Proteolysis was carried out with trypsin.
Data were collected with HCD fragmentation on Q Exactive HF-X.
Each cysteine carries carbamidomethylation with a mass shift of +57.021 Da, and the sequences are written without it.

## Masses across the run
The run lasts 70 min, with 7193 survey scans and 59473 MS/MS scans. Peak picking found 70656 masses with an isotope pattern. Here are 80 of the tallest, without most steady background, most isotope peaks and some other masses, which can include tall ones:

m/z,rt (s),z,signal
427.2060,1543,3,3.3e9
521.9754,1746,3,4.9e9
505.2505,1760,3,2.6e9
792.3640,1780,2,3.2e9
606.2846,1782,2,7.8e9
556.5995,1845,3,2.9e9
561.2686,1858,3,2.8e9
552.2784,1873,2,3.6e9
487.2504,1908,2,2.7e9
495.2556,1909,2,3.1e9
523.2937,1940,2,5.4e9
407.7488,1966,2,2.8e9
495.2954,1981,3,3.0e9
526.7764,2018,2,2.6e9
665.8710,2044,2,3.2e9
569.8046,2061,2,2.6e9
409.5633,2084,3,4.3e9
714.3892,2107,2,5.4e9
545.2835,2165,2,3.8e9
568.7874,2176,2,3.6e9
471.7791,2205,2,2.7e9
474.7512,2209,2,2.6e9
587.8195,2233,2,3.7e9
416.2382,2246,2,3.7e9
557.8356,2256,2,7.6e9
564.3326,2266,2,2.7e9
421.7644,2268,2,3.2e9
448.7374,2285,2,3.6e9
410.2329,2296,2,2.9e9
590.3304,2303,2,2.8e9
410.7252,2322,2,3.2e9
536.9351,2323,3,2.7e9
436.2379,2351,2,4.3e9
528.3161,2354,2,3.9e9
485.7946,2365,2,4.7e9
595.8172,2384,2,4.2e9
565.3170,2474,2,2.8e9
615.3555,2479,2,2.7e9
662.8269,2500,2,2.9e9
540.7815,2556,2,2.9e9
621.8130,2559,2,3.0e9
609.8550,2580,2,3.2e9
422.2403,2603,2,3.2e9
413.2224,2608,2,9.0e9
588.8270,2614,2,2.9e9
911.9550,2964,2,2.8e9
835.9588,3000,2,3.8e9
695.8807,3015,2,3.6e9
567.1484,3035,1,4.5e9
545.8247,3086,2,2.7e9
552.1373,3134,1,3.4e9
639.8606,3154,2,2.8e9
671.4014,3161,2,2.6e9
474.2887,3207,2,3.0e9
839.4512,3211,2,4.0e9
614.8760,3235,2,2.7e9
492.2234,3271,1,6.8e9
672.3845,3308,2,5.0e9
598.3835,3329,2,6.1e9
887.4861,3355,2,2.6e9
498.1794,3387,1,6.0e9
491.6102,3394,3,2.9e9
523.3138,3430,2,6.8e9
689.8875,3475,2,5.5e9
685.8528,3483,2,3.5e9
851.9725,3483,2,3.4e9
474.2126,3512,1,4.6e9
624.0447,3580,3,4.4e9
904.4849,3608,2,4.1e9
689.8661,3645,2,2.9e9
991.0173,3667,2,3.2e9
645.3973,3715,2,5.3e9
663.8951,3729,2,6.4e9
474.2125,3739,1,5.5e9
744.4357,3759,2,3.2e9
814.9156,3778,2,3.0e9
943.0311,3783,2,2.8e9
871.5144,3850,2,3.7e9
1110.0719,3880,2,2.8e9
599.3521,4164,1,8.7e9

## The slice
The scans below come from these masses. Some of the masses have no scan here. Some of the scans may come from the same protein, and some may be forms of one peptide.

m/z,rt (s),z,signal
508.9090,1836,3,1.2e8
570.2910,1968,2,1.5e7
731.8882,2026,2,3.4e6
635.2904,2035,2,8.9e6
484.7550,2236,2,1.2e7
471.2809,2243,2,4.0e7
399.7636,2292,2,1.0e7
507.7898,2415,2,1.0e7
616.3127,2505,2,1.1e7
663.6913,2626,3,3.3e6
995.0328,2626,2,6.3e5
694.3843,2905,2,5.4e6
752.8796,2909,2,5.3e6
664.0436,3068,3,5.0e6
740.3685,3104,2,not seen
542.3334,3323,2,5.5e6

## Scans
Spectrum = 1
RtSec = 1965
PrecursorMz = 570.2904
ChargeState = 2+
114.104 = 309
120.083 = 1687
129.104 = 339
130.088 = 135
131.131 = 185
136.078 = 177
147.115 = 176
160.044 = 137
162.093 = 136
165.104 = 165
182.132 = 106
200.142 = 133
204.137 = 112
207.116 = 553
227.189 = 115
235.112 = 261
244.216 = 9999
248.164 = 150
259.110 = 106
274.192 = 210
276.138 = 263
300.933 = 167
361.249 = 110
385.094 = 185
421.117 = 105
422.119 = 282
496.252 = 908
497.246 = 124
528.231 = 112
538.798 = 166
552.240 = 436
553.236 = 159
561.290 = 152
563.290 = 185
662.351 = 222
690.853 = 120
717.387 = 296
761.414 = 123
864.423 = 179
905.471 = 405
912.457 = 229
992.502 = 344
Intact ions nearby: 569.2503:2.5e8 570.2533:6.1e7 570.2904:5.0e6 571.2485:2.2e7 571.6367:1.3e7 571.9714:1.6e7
Possible sequences:
1. FSGSEEAAITK, probability 99%
Fragment matches:
147.12: y1
248.16: y2
361.25: y3
761.41: y7
905.47: y9
992.50: y10
235.11: b2
129.10: y1-H2O
130.09: y1-NH3
207.12: a2
561.29: prec-H2O++
120.08: imm(F)

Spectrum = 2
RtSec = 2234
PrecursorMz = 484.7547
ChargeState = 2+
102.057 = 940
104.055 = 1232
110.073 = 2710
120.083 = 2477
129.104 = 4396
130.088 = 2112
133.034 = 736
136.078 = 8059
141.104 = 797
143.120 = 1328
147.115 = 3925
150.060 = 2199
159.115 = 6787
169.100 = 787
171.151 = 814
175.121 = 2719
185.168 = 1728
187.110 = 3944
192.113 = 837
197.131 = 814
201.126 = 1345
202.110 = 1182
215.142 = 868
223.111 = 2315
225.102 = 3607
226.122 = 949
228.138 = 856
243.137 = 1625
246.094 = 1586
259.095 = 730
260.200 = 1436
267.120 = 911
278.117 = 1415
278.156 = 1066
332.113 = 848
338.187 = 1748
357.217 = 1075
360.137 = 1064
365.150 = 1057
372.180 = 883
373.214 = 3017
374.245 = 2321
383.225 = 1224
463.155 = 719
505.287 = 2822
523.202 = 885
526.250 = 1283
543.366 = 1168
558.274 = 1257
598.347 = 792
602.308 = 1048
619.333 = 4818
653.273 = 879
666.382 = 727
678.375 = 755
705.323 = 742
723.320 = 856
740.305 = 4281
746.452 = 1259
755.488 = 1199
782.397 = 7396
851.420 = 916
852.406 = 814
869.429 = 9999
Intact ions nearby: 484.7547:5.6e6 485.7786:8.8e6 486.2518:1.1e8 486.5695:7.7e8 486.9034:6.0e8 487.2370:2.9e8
Possible sequences:
1. VSYNMNLK, probability 99%
Fragment matches:
147.12: y1
260.20: y2
374.25: y3
505.29: y4
619.33: y5
782.40: y6
869.43: y7
187.11: b2
129.10: y1-H2O
130.09: y1-NH3
357.22: y3-NH3
602.31: y5-NH3
851.42: y7-H2O
852.41: y7-NH3
169.10: b2-H2O
159.12: a2
228.14: int NL
246.09: int NM
278.12: int YN
360.14: int NMN
365.15: int SYN
523.20: int YNMN
104.06: imm(M)
136.08: imm(Y)

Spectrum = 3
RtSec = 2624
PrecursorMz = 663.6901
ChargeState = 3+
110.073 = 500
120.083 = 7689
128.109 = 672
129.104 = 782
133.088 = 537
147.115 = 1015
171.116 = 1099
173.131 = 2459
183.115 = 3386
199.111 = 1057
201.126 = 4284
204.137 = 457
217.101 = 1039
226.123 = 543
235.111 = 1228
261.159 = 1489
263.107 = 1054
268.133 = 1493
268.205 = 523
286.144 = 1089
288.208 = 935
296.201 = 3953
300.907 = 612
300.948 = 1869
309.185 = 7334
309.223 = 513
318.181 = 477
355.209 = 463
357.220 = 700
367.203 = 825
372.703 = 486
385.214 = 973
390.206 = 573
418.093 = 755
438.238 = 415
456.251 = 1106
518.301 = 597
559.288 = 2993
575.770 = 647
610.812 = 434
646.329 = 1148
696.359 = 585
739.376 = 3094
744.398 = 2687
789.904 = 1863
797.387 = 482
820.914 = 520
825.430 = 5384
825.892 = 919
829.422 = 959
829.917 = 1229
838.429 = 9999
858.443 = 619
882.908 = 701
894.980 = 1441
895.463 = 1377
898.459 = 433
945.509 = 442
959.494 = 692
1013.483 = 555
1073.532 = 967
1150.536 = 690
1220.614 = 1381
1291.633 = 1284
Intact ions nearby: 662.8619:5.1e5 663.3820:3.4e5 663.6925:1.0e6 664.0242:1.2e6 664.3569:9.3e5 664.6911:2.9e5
Possible sequences:
1. VTIPTSVAFNTNPEKENK, probability 99%
Fragment matches:
147.12: y1
261.16: y2
390.21: y3
518.30: y4
744.40: y6
372.70: y6++
858.44: y7
959.49: y8
1073.53: y9
1220.61: y10
610.81: y10++
1291.63: y11
646.33: y11++
739.38: y13++
789.90: y14++
838.43: y15++
559.29: y15+++
894.98: y16++
201.13: b2
129.10: y1-H2O
829.42: y15-H2O++
829.92: y15-NH3++
183.12: b2-H2O
296.20: b3-H2O
173.13: a2
171.12: int VA
199.11: int PT
268.13: int PTS-H2O
286.14: int PTS
385.21: int PTSV
456.25: int PTSVA
120.08: imm(F)

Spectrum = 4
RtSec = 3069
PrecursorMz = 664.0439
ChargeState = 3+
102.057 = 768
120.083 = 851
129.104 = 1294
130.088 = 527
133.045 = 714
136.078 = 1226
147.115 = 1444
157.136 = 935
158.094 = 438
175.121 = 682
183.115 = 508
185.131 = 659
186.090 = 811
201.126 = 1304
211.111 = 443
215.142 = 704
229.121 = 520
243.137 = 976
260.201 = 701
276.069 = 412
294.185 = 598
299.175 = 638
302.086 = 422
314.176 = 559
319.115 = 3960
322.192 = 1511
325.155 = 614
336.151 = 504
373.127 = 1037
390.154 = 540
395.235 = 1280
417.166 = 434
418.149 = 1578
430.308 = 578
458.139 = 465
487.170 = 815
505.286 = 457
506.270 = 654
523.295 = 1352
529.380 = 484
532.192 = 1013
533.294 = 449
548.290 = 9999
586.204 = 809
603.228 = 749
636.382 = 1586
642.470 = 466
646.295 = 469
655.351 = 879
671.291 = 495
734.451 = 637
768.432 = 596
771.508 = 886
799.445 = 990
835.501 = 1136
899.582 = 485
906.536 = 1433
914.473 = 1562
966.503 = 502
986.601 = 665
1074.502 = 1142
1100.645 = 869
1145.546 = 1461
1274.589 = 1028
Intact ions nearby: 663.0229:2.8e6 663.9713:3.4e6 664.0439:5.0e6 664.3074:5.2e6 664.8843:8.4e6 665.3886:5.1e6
Possible sequences: unknown

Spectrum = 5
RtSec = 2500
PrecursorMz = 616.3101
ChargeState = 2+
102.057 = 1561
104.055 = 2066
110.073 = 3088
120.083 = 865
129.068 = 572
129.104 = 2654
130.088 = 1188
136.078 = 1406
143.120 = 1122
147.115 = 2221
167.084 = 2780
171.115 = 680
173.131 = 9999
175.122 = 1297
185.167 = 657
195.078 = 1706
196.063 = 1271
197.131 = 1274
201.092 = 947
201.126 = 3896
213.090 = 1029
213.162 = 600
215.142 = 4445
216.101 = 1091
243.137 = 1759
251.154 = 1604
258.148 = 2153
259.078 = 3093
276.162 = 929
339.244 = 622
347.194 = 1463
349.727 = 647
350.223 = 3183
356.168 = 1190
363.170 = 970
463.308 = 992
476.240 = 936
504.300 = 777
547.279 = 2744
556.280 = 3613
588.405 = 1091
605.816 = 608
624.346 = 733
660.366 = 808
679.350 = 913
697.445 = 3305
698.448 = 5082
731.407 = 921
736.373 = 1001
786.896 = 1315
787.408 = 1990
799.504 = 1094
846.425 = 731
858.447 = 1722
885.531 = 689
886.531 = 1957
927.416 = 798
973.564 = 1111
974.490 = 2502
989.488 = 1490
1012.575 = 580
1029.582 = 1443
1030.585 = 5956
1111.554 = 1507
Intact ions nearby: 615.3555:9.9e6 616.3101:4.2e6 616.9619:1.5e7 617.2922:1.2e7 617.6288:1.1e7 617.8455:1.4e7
Possible sequences:
1. EIMAYNYTVK, probability 90%
Fragment matches:
147.12: y1
624.35: y5
787.41: y6
858.45: y7
989.49: y8
243.14: b2
129.10: y1-H2O
130.09: y1-NH3
356.17: b3-H2O
102.06: a1
215.14: a2
104.06: imm(M)
136.08: imm(Y)
Another precursor seems to contribute: EM(+15.99)TNFVHGADALAEAEK, charge 3, m/z 616.96; its peaks: y2 276.16, y4 476.24, y5 547.28, y6 660.37, y7 731.41, y10 974.49, y11 1111.55

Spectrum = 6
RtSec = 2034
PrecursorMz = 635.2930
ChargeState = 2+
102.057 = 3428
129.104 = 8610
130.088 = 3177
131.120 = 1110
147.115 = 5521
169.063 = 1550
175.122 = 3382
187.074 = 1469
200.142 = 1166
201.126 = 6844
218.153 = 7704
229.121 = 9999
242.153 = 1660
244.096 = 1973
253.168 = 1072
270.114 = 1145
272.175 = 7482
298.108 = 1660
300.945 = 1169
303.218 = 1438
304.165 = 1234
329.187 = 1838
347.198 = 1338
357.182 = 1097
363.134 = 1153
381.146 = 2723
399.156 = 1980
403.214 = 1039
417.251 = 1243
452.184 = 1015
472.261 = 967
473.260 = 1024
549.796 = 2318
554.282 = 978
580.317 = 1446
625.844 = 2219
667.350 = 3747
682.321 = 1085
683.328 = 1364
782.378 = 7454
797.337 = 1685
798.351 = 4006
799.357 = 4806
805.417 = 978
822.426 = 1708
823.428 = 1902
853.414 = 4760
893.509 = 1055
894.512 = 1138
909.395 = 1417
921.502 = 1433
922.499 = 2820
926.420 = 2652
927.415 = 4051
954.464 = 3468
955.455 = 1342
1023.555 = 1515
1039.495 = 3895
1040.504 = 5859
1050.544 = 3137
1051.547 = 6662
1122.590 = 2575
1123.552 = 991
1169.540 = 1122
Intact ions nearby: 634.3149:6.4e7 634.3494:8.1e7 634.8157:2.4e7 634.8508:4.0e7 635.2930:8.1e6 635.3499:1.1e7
Possible sequences:
1. EGETADSYIER, probability 99%
Fragment matches:
175.12: y1
304.17: y2
417.25: y3
580.32: y4
667.35: y5
782.38: y6
853.41: y7
954.46: y8
187.07: b2
169.06: b2-H2O
298.11: b3-H2O
399.16: b4-H2O
102.06: a1

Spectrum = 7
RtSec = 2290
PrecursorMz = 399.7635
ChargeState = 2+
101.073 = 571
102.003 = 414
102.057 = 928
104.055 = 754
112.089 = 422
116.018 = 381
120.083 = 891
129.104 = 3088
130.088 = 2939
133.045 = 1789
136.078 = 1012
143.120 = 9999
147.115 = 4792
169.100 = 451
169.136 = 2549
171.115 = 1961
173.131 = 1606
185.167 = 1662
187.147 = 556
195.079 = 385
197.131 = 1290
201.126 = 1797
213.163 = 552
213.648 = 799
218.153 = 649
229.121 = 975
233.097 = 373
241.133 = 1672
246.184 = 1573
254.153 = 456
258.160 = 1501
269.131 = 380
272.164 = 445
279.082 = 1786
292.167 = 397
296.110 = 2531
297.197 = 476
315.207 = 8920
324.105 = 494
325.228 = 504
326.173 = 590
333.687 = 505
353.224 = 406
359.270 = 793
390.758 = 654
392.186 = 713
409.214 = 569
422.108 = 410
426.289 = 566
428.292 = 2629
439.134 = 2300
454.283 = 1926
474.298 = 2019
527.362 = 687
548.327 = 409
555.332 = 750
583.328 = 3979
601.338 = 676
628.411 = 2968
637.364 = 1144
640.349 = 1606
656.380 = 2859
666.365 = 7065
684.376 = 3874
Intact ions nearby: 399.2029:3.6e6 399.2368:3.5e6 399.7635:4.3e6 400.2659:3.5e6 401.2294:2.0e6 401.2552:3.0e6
Possible sequences:
1. GITVIPAK, probability 99%
Fragment matches:
147.12: y1
218.15: y2
315.21: y3
428.29: y4
527.36: y5
628.41: y6
171.12: b2
272.16: b3
129.10: y1-H2O
130.09: y1-NH3
201.13: y2-NH3
297.20: y3-H2O
254.15: b3-H2O
353.22: b4-H2O
143.12: a2
390.76: prec-H2O++

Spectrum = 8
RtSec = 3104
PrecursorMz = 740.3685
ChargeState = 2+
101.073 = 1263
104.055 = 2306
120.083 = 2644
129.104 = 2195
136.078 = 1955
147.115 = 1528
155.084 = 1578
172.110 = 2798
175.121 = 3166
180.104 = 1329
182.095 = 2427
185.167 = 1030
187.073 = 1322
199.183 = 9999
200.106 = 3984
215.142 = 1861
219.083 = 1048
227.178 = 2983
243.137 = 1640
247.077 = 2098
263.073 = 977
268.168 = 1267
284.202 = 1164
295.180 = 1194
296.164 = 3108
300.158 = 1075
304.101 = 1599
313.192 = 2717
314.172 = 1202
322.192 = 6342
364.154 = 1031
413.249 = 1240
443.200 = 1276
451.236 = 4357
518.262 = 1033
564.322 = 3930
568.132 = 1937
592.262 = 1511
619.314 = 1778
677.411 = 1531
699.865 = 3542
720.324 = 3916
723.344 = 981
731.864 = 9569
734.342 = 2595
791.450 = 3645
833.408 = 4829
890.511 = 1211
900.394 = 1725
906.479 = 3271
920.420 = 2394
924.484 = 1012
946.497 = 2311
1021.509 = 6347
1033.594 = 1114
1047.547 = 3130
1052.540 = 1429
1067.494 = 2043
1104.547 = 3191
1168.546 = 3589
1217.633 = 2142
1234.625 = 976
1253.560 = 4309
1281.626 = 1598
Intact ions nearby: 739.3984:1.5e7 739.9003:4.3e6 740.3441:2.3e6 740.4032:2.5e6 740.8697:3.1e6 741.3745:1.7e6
Possible sequences:
1. LIGEFWDTDQQK, probability 99%
Fragment matches:
147.12: y1
518.26: y4
619.31: y5
734.34: y6
920.42: y7
1067.49: y8
1253.56: y10
227.18: b2
284.20: b3
413.25: b4
129.10: y1-H2O
199.18: a2
300.16: int IGE
101.07: imm(Q)
120.08: imm(F)

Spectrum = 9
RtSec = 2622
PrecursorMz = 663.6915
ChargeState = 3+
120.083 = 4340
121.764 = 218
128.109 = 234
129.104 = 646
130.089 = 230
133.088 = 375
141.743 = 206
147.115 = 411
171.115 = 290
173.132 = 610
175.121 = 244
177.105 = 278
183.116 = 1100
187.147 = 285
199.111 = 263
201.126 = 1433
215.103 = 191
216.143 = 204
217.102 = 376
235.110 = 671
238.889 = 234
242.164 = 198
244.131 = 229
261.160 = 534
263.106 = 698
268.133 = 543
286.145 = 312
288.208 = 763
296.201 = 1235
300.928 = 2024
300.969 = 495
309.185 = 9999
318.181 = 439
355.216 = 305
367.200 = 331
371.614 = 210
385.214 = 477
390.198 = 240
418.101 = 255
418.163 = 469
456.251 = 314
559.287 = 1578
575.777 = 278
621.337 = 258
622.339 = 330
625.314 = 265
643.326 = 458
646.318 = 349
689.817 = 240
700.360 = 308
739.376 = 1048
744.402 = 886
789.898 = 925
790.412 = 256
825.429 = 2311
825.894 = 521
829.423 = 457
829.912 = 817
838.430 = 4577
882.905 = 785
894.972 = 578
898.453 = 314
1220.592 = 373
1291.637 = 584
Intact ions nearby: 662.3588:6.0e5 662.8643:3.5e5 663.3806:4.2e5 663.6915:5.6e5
Same precursor as scan 3 and at about the same time. The peaks in common include scan 3's y10, y11, y11++, y13++, y14++, y15++, y15+++ and y16++.
Possible sequences:
1. VTIPTSVAFNTNPEKENK, probability 99%
Fragment matches:
147.12: y1
261.16: y2
390.20: y3
744.40: y6
1220.59: y10
1291.64: y11
646.32: y11++
739.38: y13++
789.90: y14++
838.43: y15++
559.29: y15+++
894.97: y16++
201.13: b2
129.10: y1-H2O
130.09: y1-NH3
244.13: y2-NH3
829.42: y15-H2O++
829.91: y15-NH3++
183.12: b2-H2O
296.20: b3-H2O
173.13: a2
171.12: int VA
199.11: int PT
268.13: int PTS-H2O
286.15: int PTS
385.21: int PTSV
456.25: int PTSVA
120.08: imm(F)

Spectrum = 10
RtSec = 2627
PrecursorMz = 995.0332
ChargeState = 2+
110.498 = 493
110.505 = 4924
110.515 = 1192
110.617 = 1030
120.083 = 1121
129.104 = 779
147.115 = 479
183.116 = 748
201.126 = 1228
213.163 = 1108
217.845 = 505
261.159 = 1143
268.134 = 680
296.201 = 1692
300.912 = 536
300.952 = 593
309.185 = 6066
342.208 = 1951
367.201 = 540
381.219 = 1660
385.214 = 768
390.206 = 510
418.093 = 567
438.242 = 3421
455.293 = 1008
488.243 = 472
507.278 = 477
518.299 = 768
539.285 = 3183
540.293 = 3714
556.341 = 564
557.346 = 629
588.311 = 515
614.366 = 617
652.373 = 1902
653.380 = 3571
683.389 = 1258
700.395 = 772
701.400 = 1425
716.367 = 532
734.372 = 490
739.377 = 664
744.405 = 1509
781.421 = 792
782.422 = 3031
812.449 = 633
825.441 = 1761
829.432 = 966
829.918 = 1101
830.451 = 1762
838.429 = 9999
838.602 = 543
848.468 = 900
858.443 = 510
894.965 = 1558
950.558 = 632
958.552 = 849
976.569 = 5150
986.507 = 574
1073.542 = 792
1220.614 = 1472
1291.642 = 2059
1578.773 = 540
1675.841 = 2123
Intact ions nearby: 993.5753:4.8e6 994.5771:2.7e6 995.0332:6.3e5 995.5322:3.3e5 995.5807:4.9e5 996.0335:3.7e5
Same neutral mass as scan 9, in a different charge state and at about the same time. The peaks in common include that scan's y2, y3, y6, y10, y11, y13++, y15++ and y16++.
Possible sequences:
1. VTIPTSVAFNTNPEKENK, probability 99%
Fragment matches:
147.12: y1
261.16: y2
390.21: y3
518.30: y4
744.41: y6
858.44: y7
1073.54: y9
1220.61: y10
1291.64: y11
739.38: y13++
1675.84: y15
838.43: y15++
894.97: y16++
201.13: b2
129.10: y1-H2O
829.43: y15-H2O++
829.92: y15-NH3++
183.12: b2-H2O
296.20: b3-H2O
986.51: prec-NH3++
385.21: int PTSV
120.08: imm(F)

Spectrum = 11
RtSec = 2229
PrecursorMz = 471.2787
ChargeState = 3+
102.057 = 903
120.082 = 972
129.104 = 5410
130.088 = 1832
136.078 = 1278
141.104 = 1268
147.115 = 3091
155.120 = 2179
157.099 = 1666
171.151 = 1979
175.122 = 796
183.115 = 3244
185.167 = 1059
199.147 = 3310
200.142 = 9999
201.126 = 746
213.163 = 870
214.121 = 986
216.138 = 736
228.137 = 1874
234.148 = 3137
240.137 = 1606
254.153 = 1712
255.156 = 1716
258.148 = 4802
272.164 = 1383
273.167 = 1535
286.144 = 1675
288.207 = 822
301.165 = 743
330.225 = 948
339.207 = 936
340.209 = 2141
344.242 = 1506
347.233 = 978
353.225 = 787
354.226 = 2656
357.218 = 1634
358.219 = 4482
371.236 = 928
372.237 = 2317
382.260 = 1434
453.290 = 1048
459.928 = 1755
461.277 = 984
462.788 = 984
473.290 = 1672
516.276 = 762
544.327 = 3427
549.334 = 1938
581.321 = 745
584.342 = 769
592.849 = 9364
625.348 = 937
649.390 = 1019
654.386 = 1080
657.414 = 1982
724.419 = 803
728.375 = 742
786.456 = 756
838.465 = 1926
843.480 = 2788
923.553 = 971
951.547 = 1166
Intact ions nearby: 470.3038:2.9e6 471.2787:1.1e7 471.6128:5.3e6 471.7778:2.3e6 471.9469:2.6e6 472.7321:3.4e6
Possible sequences:
1. NLSGRPINVNLSK, probability 99%
Fragment matches:
147.12: y1
234.15: y2
347.23: y3
461.28: y4
549.33: y10++
592.85: y11++
649.39: y12++
228.14: b2
625.35: b6
951.55: b9
129.10: y1-H2O
130.09: y1-NH3
216.14: y2-H2O
272.16: y5-NH3++
200.14: a2
923.55: a9
240.14: int LSG-H2O
258.15: int LSG
301.17: int SGR
Another precursor seems to contribute: VGELAANIR, charge 2, m/z 471.78; its peaks: b2 157.10, y1 175.12, b3 286.14, y2 288.21, y4 473.29, y5 544.33, y6 657.41, y7 786.46, y8 843.48

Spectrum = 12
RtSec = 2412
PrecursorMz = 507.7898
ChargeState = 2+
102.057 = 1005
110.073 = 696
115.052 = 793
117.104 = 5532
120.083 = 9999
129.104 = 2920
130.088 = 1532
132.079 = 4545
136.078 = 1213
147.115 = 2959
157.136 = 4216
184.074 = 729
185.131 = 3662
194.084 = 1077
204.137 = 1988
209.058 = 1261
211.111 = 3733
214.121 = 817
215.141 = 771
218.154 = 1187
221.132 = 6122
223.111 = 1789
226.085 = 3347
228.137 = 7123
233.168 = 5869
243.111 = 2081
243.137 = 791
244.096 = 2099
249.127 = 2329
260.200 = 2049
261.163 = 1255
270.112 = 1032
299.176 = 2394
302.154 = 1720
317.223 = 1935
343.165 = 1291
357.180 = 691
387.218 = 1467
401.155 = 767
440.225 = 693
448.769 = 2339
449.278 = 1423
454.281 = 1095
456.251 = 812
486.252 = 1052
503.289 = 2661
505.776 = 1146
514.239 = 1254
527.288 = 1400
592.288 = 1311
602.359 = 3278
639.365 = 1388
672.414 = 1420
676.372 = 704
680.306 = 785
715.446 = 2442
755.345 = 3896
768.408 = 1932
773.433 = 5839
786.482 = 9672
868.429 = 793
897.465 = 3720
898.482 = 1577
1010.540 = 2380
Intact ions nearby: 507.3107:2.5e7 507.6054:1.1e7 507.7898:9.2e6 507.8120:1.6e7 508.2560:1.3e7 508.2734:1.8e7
Possible sequences:
1. ENVNQLLGK, probability 90%
Fragment matches:
147.12: y1
204.14: y2
317.22: y3
672.41: y6
244.10: b2
343.17: b3
129.10: y1-H2O
130.09: y1-NH3
226.09: b2-H2O
102.06: a1
Another precursor seems to contribute: VQAIVNELK, charge 2, m/z 507.31; its peaks: b2 228.14, y2 260.20, b3 299.18, y4 503.29, y5 602.36, y6 715.45, y7 786.48

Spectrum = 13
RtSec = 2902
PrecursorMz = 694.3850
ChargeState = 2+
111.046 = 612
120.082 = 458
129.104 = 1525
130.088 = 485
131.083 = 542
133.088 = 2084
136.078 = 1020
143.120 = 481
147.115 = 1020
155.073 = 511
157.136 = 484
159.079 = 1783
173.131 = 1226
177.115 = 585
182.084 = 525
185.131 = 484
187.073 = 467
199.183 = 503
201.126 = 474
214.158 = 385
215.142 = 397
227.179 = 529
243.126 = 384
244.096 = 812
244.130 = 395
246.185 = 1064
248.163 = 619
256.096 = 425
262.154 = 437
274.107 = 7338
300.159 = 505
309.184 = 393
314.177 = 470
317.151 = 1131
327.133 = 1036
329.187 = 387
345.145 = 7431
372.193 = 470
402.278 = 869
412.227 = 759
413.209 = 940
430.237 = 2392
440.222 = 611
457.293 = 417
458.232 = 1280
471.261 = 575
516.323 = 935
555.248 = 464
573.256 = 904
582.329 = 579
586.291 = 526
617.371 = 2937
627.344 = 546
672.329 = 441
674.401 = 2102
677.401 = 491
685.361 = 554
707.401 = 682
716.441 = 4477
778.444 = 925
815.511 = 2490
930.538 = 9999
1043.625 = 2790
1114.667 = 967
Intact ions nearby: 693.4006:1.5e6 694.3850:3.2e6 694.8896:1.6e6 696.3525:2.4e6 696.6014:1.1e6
Possible sequences:
1. TGDAIDVVTNGVVK, probability 99%
Fragment matches:
147.12: y1
246.19: y2
402.28: y4
516.32: y5
617.37: y6
716.44: y7
815.51: y8
930.54: y9
1043.63: y10
1114.67: y11
159.08: b2
274.11: b3
345.15: b4
458.23: b5
573.26: b6
672.33: b7
129.10: y1-H2O
130.09: y1-NH3
256.10: b3-H2O
327.13: b4-H2O
440.22: b5-H2O
555.25: b6-H2O
131.08: a2
317.15: a4
430.24: a5
157.14: int AI-CO
173.13: int VT-CO
185.13: int AI
187.07: int DA
201.13: int VT
244.10: int GDA
300.16: int DAI
314.18: int DVV
372.19: int VTNG

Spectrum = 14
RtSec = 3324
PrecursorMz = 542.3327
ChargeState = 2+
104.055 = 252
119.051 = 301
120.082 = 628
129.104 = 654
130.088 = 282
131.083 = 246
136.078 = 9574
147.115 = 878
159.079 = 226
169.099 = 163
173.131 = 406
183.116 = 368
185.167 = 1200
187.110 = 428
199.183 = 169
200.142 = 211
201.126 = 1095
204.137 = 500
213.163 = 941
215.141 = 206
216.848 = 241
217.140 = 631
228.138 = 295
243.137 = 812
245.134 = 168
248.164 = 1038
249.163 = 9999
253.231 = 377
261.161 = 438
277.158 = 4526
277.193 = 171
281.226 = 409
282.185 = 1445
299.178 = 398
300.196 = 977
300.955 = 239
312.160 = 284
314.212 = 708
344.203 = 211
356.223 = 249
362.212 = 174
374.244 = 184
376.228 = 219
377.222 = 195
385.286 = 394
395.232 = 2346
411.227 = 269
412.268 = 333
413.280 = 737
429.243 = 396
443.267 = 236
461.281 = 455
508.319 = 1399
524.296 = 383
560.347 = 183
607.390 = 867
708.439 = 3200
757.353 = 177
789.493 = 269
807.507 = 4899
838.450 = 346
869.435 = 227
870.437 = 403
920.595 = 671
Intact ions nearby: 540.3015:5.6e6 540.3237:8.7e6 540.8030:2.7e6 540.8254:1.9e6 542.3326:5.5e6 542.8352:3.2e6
Possible sequences:
1. YLVTVIFTK, probability 99%
Fragment matches:
147.12: y1
248.16: y2
395.23: y3
508.32: y4
607.39: y5
708.44: y6
807.51: y7
920.60: y8
277.16: b2
376.23: b3
129.10: y1-H2O
130.09: y1-NH3
377.22: y3-H2O
789.49: y7-H2O
249.16: a2
173.13: int VT-CO
183.12: int VT-H2O
185.17: int LV-CO
201.13: int VT
213.16: int LV
261.16: int IF
282.19: int VTV-H2O
300.20: int VTV
314.21: int LVT
344.20: int IFT-H2O
362.21: int IFT
413.28: int LVTV
461.28: int TVIF
120.08: imm(F)
136.08: imm(Y)

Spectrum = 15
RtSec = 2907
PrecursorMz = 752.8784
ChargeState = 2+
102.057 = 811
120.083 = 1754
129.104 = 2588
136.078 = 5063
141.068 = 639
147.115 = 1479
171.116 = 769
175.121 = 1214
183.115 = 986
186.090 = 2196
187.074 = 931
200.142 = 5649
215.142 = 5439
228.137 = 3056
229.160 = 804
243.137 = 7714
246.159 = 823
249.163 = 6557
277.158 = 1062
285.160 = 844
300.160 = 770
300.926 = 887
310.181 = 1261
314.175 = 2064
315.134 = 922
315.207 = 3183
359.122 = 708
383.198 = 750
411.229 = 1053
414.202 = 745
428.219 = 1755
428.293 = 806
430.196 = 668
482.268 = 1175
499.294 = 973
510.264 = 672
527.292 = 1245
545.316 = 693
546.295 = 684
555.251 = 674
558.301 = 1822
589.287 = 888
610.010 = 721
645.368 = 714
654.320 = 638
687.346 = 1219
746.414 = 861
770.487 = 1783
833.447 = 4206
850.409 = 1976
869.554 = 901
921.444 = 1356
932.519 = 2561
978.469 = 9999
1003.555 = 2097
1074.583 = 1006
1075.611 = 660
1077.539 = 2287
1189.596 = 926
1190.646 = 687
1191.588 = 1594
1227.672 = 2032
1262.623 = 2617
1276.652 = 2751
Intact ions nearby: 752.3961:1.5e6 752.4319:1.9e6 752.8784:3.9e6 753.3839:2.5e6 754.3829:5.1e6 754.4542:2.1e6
Possible sequences:
1. LEANVGAYEFTYK, probability 99%
Fragment matches:
147.12: y1
310.18: y2
411.23: y3
558.30: y4
687.35: y5
850.41: y6
921.44: y7
978.47: y8
1077.54: y9
1191.59: y10
1262.62: y11
243.14: b2
314.18: b3
428.22: b4
527.29: b5
129.10: y1-H2O
510.26: b5-NH3
215.14: a2
499.29: a5
186.09: int AN
285.16: int ANV
315.13: int EAN
414.20: int EANV
102.06: imm(E)
120.08: imm(F)
136.08: imm(Y)
Another precursor seems to contribute: NLSDAAVSTVEIER, charge 2, m/z 752.40; its peaks: y1 175.12, b2 228.14, b4 430.20, y4 546.30, y5 645.37, y6 746.41, y7 833.45, y8 932.52, y9 1003.56, y12 1276.65

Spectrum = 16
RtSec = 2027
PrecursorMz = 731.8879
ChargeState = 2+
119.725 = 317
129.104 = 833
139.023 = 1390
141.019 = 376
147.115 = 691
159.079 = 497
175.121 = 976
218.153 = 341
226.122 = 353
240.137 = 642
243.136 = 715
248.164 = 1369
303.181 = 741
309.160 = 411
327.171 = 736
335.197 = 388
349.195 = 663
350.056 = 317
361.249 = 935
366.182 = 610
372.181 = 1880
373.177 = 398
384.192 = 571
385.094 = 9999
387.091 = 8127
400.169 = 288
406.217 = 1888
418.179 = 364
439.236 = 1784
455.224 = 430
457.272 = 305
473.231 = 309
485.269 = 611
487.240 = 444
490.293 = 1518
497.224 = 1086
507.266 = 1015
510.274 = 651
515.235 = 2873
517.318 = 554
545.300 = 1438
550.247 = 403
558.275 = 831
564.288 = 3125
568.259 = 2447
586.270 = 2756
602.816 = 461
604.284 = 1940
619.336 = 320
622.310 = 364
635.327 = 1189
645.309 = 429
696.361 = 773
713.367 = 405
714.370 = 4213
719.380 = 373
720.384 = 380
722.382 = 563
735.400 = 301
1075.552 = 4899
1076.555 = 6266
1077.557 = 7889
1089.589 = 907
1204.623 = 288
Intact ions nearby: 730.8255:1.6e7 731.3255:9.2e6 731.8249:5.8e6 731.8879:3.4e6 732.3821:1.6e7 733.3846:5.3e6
Possible sequences:
1. GTVDPEKLTGESTK via the M+1 peak, probability 85%
Fragment matches:
147.12: y1
248.16: y2
335.20: y3
622.31: y6
735.40: y7
1089.59: y10
545.30: y10++
1204.62: y11
602.82: y11++
159.08: b2
373.18: b4
564.29: b11++
129.10: y1-H2O
240.14: b3-H2O
722.38: prec-H2O++

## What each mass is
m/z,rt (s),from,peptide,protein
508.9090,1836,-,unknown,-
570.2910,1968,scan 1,FSGSEEAAITK,Cell surface protein (A0A2R7ZYY7)
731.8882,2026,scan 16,GTVDPEKLTGESTK via the M+1 peak,Cell surface protein (A0A2R7ZYY7)
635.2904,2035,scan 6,EGETADSYIER,DNA-binding protein (A0A7Z8D063)
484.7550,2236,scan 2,VSYNMNLK,Cell surface protein (A0A2R7ZYY7)
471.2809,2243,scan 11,NLSGRPINVNLSK,Cell surface protein (A0A2R7ZYY7)
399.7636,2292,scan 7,GITVIPAK,YitT family protein (A0AAW8RAQ3)
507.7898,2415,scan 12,ENVNQLLGK,Cell surface protein (A0A2R7ZYY7)
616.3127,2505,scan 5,EIMAYNYTVK,Cell surface protein (A0A2R7ZYY7)
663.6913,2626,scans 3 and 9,VTIPTSVAFNTNPEKENK,Cell surface protein (A0A2R7ZYY7)
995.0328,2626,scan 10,VTIPTSVAFNTNPEKENK,Cell surface protein (A0A2R7ZYY7)
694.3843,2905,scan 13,TGDAIDVVTNGVVK,Cell surface protein (A0A2R7ZYY7)
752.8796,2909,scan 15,LEANVGAYEFTYK,Cell surface protein (A0A2R7ZYY7)
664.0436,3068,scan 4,unknown,-
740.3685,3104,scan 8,LIGEFWDTDQQK,YitT family protein (A0AAW8RAQ3)
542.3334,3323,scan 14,YLVTVIFTK,DNA-binding protein (A0A7Z8D063)

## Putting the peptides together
- Scans 1, 2, 3, 5, 9, 10, 11, 12, 13, 15 and 16: 9 peptides of Cell surface protein (CKN69_00670, A0A2R7ZYY7). These scans cover residues 79-130 and 137-194 of its 207 residues.
- Scans 6 and 14: 2 peptides of DNA-binding protein (CKN69_03430, A0A7Z8D063). These scans cover residues 70-89 of its 175 residues.
- Scans 7 and 8: 2 peptides of YitT family protein (MX635_04225, A0AAW8RAQ3). These scans cover residues 230-237 and 281-292 of its 298 residues.